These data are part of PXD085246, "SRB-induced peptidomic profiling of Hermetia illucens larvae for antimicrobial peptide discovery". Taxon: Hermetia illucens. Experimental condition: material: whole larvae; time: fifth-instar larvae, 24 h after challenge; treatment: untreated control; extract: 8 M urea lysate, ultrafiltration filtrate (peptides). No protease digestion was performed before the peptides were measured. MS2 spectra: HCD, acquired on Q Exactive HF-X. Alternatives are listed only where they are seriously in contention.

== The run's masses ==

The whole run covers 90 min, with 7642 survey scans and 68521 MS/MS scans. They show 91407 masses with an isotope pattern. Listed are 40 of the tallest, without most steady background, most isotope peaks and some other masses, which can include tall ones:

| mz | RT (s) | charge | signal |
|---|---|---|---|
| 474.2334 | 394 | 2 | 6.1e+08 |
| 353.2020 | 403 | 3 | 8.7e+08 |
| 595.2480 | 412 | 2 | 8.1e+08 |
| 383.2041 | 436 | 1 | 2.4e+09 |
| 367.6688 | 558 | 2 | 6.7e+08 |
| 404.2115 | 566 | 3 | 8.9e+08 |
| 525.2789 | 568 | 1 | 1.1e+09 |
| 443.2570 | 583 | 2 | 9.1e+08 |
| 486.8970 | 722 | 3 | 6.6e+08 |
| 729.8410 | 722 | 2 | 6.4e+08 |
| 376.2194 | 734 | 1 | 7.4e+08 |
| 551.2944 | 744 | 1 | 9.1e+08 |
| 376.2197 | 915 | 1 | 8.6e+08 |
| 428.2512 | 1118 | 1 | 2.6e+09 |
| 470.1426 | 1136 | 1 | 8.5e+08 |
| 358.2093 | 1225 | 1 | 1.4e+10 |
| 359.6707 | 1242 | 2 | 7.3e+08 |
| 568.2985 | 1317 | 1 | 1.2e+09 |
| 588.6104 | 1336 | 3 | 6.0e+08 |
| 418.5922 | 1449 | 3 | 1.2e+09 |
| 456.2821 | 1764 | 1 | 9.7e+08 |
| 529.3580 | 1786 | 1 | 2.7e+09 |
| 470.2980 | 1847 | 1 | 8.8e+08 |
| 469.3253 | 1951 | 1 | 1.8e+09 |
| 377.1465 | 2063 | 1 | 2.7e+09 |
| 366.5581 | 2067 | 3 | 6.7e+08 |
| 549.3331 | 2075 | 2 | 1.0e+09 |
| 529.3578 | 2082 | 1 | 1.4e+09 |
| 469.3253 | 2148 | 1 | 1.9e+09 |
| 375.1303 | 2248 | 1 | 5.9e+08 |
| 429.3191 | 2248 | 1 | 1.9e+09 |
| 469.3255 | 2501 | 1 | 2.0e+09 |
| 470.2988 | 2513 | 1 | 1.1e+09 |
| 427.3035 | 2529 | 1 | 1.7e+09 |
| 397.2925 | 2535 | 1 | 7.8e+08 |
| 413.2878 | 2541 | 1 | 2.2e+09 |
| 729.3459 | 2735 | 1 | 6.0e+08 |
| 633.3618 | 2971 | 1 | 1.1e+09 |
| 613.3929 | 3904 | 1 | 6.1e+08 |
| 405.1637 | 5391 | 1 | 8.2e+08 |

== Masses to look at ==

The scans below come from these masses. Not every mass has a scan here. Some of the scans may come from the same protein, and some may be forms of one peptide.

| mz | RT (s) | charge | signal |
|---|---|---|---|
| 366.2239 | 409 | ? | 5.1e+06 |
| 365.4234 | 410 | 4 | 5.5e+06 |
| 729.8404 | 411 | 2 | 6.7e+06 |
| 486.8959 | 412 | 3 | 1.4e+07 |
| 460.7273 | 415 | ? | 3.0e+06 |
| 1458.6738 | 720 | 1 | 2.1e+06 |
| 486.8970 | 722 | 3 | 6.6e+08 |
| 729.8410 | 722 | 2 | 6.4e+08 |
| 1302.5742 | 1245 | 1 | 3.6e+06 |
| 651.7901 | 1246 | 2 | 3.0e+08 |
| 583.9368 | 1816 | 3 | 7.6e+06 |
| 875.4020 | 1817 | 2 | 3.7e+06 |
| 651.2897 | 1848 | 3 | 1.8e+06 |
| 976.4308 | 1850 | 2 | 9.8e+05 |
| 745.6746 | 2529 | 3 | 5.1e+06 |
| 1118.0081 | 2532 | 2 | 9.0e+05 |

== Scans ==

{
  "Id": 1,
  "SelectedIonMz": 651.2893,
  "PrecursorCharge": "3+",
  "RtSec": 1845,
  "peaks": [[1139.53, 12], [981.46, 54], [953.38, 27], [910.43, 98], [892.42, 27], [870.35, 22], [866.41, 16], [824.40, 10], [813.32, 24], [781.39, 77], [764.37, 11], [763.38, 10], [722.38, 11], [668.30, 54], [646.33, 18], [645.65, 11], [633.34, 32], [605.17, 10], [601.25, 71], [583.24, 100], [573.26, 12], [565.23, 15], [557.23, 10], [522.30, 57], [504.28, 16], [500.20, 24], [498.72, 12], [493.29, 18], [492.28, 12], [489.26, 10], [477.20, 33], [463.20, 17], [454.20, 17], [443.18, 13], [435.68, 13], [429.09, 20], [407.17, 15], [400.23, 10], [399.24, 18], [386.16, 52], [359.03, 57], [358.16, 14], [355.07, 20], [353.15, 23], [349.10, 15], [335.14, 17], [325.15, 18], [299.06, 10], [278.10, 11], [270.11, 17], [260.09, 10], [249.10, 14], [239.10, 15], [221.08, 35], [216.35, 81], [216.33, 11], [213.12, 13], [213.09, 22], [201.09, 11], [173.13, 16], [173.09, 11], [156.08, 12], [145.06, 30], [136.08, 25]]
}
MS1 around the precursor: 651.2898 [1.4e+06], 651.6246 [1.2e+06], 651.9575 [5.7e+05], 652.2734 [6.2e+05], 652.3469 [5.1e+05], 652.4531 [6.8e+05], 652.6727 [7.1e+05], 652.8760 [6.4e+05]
Best candidate: [Gln->pyro-Glu]-QHHGGTPDGTAEIRSFGSD (confident, 99%)
From: Pupal cuticle protein Edg-78E (HERILL_LOCUS13155, A0A7R8V147)
Identified fragments: GS internal 145.06 | TA internal 173.09 | AE internal 201.09 | b4-H2O++ 213.09 | y2 221.08 | b2 249.10 | y3-H2O 260.09 | PDG internal 270.11 | y3 278.10 | a3 358.16 | b3 386.16 | EIR internal 399.24 | b8++ 407.17 | b9++ 435.68 | b4 443.18 | b10-H2O++ 477.20 | b5 500.20 | a6 573.26 | b6-H2O 583.24 | b6 601.25 | y6 668.30 | y7-H2O 763.38 | y7-NH3 764.37 | y7 781.39 | b8 813.32 | b17++ 866.41 | b9 870.35 | y8-H2O 892.42 | y8 910.43 | b10-H2O 953.38 | y9 981.46 | y11 1139.53

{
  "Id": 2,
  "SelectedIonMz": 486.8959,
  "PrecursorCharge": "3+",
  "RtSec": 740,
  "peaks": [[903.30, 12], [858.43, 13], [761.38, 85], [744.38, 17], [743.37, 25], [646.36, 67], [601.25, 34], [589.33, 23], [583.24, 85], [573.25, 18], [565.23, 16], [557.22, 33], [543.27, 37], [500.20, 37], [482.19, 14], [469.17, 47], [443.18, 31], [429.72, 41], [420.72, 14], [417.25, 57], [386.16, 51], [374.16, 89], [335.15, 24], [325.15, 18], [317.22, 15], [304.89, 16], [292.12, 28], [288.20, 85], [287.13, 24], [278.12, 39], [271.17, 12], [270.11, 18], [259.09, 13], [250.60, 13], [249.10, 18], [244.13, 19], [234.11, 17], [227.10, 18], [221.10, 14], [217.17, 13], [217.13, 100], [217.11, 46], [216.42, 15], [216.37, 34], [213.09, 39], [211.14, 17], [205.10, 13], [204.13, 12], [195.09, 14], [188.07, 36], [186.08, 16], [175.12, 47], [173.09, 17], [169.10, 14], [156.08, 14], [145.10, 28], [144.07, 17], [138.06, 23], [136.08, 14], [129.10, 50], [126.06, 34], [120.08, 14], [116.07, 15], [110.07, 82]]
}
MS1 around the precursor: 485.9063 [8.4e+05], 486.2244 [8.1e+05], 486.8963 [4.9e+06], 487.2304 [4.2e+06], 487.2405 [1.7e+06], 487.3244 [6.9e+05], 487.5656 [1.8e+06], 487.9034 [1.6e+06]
Against scan 1, this peptide measures about 493.18 Da lighter. Recurring here: that scan's b2, b3, b4, b5 and b6. Shifted by that mass: that scan's y6 to 175.12 (y1 here), y7 to 288.20 (y2 here), y8 to 417.25 (y3 here), y11 to 646.36 (y6 here).
Best candidate: [Gln->pyro-Glu]-QHHGGTPDGTAEIR (confident, 99%)
From: Pupal cuticle protein Edg-78E (HERILL_LOCUS13155, A0A7R8V147)
Identified fragments: H immonium 110.07 | TA-CO internal 145.10 | TA internal 173.09 | y1 175.12 | HG internal 195.09 | b4-H2O++ 213.09 | a2 221.10 | b2 249.10 | b5++ 250.60 | PDG internal 270.11 | y2-NH3 271.17 | y2 288.20 | b6-H2O++ 292.12 | b3 386.16 | y3 417.25 | y8-H2O++ 420.72 | y8++ 429.72 | b4 443.18 | b5-H2O 482.19 | b5 500.20 | b6-H2O 583.24 | y5 589.33 | b6 601.25 | y6 646.36 | y7-H2O 743.37 | y7 761.38 | y8 858.43

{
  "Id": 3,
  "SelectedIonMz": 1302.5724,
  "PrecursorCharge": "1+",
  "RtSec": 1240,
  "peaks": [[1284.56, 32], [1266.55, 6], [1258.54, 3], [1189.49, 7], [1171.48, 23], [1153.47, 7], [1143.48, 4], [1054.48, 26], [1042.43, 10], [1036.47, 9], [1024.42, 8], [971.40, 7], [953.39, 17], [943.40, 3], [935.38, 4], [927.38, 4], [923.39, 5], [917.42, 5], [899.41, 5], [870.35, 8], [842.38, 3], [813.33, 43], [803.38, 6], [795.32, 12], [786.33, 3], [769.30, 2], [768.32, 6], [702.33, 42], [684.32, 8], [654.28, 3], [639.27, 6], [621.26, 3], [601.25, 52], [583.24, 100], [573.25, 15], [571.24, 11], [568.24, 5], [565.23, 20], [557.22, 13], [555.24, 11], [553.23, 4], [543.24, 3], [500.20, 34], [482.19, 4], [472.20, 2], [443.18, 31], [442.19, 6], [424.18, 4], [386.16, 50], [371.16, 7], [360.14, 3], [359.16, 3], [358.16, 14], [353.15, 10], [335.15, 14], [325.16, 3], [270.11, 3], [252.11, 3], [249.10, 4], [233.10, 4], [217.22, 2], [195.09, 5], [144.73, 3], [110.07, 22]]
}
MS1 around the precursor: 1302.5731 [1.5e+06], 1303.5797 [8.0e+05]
Against scan 2, this peptide measures about 156.10 Da lighter. Shared peaks include scan 2's b2, b3, b4, b5 and b6. Shifted by that mass: scan 2's y8 to 702.33 (y7 here).
Best candidate: [Gln->pyro-Glu]-QHHGGTPDGTAEI (confident, 99%)
From: Pupal cuticle protein Edg-78E (HERILL_LOCUS13155, A0A7R8V147)
Identified fragments: H immonium 110.07 | HG internal 195.09 | b2 249.10 | HGG internal 252.11 | PDG internal 270.11 | a3 358.16 | GTAE internal 359.16 | GTPD internal 371.16 | b3 386.16 | PDGTA internal 442.19 | b4 443.18 | b5 500.20 | PDGTAE internal 571.24 | a6 573.25 | b6-H2O 583.24 | b6 601.25 | y7-H2O 684.32 | y7 702.33 | b8-H2O 795.32 | y8 803.38 | b8 813.33 | b9 870.35 | y10-H2O 899.41 | y10 917.42 | a10 943.40 | b10-H2O 953.39 | b10 971.40 | b11-H2O 1024.42 | y11-H2O 1036.47 | b11 1042.43 | y11 1054.48 | a12 1143.48 | b12-H2O 1153.47 | b12 1171.48 | prec-H2O 1284.56

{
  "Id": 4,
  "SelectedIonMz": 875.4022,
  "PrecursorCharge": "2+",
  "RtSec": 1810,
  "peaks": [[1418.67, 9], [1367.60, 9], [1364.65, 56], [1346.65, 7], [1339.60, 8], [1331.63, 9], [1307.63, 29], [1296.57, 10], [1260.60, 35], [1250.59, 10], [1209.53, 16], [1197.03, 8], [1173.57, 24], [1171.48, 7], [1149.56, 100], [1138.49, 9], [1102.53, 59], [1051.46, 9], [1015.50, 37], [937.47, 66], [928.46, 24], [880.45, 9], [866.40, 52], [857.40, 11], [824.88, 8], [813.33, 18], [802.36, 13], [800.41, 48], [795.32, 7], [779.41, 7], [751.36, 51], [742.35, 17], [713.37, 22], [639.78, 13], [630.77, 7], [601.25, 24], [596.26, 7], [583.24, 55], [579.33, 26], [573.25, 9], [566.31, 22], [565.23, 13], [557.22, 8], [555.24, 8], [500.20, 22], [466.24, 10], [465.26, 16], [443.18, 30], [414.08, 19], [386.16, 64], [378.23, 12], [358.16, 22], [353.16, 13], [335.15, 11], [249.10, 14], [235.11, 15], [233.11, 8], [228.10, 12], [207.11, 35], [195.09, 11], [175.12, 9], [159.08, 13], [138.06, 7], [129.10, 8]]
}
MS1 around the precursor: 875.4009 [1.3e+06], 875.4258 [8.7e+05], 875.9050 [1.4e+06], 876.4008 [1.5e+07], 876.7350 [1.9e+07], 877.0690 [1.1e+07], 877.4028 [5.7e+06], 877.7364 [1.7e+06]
Relative to scan 1, this peptide measures about 202.06 Da lighter. Recurring here: that scan's b2, b3, b4, b5, b6 and b8. Moved by the same mass: scan 1's y6 to 466.24 (y4 here), y7 to 579.33 (y5 here), y11 to 937.47 (y9 here).
Best candidate: [Gln->pyro-Glu]-QHHGGTPDGTAEIRSFG (confident, 99%)
From: Pupal cuticle protein Edg-78E (HERILL_LOCUS13155, A0A7R8V147)
Identified fragments: GT internal 159.08 | HG internal 195.09 | SF-CO internal 207.11 | SF internal 235.11 | b2 249.10 | HGGT internal 353.16 | a3 358.16 | b3 386.16 | b4 443.18 | y4 466.24 | b5 500.20 | a6 573.25 | y5 579.33 | b6-H2O 583.24 | b6 601.25 | y15-H2O++ 742.35 | y15++ 751.36 | b8-H2O 795.32 | b8 813.33 | prec-H2O++ 866.40 | y8 880.45 | y9 937.47 | y11 1149.56 | b12 1171.48 | y13 1307.63 | y14 1364.65

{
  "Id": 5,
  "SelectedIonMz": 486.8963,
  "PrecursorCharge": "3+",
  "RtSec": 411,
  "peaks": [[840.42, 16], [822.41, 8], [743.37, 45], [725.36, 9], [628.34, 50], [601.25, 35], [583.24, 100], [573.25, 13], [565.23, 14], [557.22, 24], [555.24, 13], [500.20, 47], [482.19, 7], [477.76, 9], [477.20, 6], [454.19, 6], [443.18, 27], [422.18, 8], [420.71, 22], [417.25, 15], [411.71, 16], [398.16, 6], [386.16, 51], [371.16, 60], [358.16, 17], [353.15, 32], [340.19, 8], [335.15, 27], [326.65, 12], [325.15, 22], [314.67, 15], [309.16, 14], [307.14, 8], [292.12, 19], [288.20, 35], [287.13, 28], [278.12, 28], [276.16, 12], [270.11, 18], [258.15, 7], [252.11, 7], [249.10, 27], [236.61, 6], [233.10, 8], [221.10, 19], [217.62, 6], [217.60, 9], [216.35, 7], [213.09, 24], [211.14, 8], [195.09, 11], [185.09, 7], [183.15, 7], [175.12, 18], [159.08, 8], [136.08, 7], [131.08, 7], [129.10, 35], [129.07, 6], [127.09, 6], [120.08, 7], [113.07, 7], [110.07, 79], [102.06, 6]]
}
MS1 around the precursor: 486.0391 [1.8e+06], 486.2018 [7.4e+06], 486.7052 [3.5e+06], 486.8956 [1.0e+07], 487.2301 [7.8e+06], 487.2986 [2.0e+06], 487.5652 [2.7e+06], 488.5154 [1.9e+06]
The same precursor as scan 2, but 5 min earlier. Recurring here: scan 2's b2, b3, b4, b5, b6, y1, y2 and y3.
Best candidate: [Gln->pyro-Glu]-QHHGGTPDGTAEIR (confident, 99%)
From: Pupal cuticle protein Edg-78E (HERILL_LOCUS13155, A0A7R8V147)
Identified fragments: E immonium 102.06 | H immonium 110.07 | GT-CO internal 131.08 | GT internal 159.08 | y1 175.12 | HG internal 195.09 | b4-H2O++ 213.09 | a2 221.10 | b2 249.10 | HGG internal 252.11 | PDG internal 270.11 | y2 288.20 | b6-H2O++ 292.12 | y6-H2O++ 314.67 | a3 358.16 | GTPD internal 371.16 | b3 386.16 | b8-H2O++ 398.16 | y3 417.25 | y8-H2O++ 420.71 | b4 443.18 | b10-H2O++ 477.20 | b5-H2O 482.19 | b5 500.20 | a6 573.25 | b6-H2O 583.24 | b6 601.25 | y6-H2O 628.34 | y7-H2O 743.37 | y8-H2O 840.42

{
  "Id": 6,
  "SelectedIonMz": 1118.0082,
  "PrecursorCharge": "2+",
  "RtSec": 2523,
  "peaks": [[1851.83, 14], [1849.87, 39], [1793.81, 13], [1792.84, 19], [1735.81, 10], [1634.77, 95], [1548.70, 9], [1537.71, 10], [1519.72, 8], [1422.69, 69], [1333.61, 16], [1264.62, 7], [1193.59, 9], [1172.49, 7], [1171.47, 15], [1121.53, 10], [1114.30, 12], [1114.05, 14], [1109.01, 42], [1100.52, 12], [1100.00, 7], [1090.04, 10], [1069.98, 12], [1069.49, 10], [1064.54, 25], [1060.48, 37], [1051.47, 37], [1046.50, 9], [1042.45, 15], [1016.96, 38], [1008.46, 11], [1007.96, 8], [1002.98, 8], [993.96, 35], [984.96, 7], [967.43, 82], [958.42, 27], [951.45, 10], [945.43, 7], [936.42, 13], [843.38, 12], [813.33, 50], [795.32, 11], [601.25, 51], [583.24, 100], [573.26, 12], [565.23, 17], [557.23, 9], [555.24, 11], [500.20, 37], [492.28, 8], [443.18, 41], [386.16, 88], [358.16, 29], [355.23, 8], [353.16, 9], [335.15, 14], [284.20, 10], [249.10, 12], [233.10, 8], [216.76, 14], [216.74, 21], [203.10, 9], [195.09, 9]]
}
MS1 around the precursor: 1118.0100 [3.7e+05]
Relative to scan 1, this peptide measures about 283.16 Da heavier. Shared peaks include that scan's b2, b3, b4, b5, b6 and b8. Moved by the same mass: that scan's y6 to 951.45 (y9 here), y7 to 1064.54 (y10 here), y8 to 1193.59 (y11 here), y9 to 1264.62 (y12 here), y11 to 1422.69 (y14 here).
Best candidate: [Gln->pyro-Glu]-QHHGGTPDGTAEIRSFGSDVSP (confident, 99%)
From: Pupal cuticle protein Edg-78E (HERILL_LOCUS13155, A0A7R8V147)
Identified fragments: HG internal 195.09 | y2 203.10 | b2 249.10 | HGGT internal 353.16 | a3 358.16 | b3 386.16 | b4 443.18 | b5 500.20 | a6 573.26 | b6-H2O 583.24 | b6 601.25 | b8-H2O 795.32 | b8 813.33 | y9 951.45 | b19-H2O++ 958.42 | b19++ 967.43 | y20-H2O++ 984.96 | y20++ 993.96 | b20-H2O++ 1007.96 | b20-NH3++ 1008.46 | b20++ 1016.96 | b21-H2O++ 1051.47 | b21++ 1060.48 | y10 1064.54 | prec-H2O++ 1109.01 | b12 1171.47 | y11 1193.59 | y12 1264.62 | y14 1422.69 | y15-H2O 1519.72 | y15 1537.71 | y16 1634.77 | y17 1735.81 | y18 1792.84 | y19 1849.87

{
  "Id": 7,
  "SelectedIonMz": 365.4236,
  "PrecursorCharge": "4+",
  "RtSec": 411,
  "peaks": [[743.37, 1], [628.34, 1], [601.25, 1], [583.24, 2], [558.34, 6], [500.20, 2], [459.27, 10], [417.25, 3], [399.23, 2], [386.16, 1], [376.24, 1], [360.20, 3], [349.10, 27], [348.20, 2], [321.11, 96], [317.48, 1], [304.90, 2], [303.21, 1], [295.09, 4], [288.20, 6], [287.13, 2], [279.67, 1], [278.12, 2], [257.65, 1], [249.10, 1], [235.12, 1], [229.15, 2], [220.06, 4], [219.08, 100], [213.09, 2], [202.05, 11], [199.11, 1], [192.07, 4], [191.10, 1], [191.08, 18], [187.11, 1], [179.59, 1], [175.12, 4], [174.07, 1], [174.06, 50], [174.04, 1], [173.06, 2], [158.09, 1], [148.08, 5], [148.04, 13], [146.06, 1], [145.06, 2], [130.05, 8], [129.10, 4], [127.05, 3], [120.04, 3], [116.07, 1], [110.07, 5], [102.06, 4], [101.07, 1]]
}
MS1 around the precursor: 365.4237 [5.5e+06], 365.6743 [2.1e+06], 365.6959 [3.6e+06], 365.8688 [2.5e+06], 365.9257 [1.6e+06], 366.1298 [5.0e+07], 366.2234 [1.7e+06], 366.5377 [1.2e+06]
Same neutral mass as scan 2, at another charge, but 5 min earlier. The peaks in common include that scan's b2, b3, b5, b6, y1, y2 and y3.
Best candidate: [Gln->pyro-Glu]-QHHGGTPDGTAEIR (fairly confident, 90%)
From: Pupal cuticle protein Edg-78E (HERILL_LOCUS13155, A0A7R8V147)
Identified fragments: Q immonium 101.07 | E immonium 102.06 | H immonium 110.07 | y1-NH3 158.09 | y1 175.12 | b4-H2O++ 213.09 | b2 249.10 | y2 288.20 | b3 386.16 | y3-H2O 399.23 | y3 417.25 | b5 500.20 | b6-H2O 583.24 | b6 601.25 | y6-H2O 628.34 | y7-H2O 743.37

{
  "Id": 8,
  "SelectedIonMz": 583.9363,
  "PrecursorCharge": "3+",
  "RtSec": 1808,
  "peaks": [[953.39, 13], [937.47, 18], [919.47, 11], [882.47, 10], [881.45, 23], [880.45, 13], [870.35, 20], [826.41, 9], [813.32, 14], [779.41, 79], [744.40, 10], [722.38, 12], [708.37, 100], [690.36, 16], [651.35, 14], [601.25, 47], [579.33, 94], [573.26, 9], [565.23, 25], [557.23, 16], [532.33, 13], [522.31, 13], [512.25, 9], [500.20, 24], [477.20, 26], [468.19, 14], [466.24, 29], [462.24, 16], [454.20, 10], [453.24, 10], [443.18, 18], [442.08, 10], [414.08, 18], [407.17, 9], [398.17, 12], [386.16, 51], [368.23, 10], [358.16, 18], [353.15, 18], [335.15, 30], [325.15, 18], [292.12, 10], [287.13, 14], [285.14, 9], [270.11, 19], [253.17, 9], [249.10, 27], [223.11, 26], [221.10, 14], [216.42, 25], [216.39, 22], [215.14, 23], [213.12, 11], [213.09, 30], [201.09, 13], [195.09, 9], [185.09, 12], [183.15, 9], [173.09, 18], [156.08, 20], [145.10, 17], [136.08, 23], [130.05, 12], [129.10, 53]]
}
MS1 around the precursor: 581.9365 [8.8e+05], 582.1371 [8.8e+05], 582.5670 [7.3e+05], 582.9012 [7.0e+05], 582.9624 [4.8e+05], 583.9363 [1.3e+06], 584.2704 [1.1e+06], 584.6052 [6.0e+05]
The same neutral mass as scan 4, at another charge and at about the same time. The peaks in common include scan 4's b3, b4, b5, b6, y4, y5, y8 and y9.
Best candidate: [Gln->pyro-Glu]-QHHGGTPDGTAEIRSFG (confident, 99%)
From: Pupal cuticle protein Edg-78E (HERILL_LOCUS13155, A0A7R8V147)
Identified fragments: TA-CO internal 145.10 | TA internal 173.09 | HG internal 195.09 | AE internal 201.09 | b4-H2O++ 213.09 | a2 221.10 | y2 223.11 | b2 249.10 | PDG internal 270.11 | a3 358.16 | b3 386.16 | b8-H2O++ 398.17 | b8++ 407.17 | b4 443.18 | y4 466.24 | b10-H2O++ 477.20 | b5 500.20 | a6 573.26 | y5 579.33 | b6 601.25 | y6-H2O 690.36 | y6 708.37 | y7 779.41 | b9 870.35 | y8 880.45 | y9 937.47 | b10-H2O 953.39

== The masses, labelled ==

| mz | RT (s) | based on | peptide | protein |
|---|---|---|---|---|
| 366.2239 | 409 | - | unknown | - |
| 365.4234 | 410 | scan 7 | [Gln->pyro-Glu]-QHHGGTPDGTAEIR | Pupal cuticle protein Edg-78E (A0A7R8V147) |
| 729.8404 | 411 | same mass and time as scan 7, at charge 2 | [Gln->pyro-Glu]-QHHGGTPDGTAEIR | Pupal cuticle protein Edg-78E (A0A7R8V147) |
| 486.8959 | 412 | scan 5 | [Gln->pyro-Glu]-QHHGGTPDGTAEIR | Pupal cuticle protein Edg-78E (A0A7R8V147) |
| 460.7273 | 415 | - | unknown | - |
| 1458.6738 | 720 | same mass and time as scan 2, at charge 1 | [Gln->pyro-Glu]-QHHGGTPDGTAEIR | Pupal cuticle protein Edg-78E (A0A7R8V147) |
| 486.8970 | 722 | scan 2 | [Gln->pyro-Glu]-QHHGGTPDGTAEIR | Pupal cuticle protein Edg-78E (A0A7R8V147) |
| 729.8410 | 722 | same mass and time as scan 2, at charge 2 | [Gln->pyro-Glu]-QHHGGTPDGTAEIR | Pupal cuticle protein Edg-78E (A0A7R8V147) |
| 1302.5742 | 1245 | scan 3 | [Gln->pyro-Glu]-QHHGGTPDGTAEI | Pupal cuticle protein Edg-78E (A0A7R8V147) |
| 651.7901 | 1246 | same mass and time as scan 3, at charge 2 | [Gln->pyro-Glu]-QHHGGTPDGTAEI | Pupal cuticle protein Edg-78E (A0A7R8V147) |
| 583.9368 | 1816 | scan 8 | [Gln->pyro-Glu]-QHHGGTPDGTAEIRSFG | Pupal cuticle protein Edg-78E (A0A7R8V147) |
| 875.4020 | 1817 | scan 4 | [Gln->pyro-Glu]-QHHGGTPDGTAEIRSFG | Pupal cuticle protein Edg-78E (A0A7R8V147) |
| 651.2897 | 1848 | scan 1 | [Gln->pyro-Glu]-QHHGGTPDGTAEIRSFGSD | Pupal cuticle protein Edg-78E (A0A7R8V147) |
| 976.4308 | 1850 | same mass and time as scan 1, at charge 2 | [Gln->pyro-Glu]-QHHGGTPDGTAEIRSFGSD | Pupal cuticle protein Edg-78E (A0A7R8V147) |
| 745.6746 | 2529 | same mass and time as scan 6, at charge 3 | [Gln->pyro-Glu]-QHHGGTPDGTAEIRSFGSDVSP | Pupal cuticle protein Edg-78E (A0A7R8V147) |
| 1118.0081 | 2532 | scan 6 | [Gln->pyro-Glu]-QHHGGTPDGTAEIRSFGSDVSP | Pupal cuticle protein Edg-78E (A0A7R8V147) |

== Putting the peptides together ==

- Scans 1, 2, 3, 4, 5, 6, 7 and 8: 5 peptides of Pupal cuticle protein Edg-78E (HERILL_LOCUS13155, A0A7R8V147). These scans cover residues 17-38 of its 130 residues.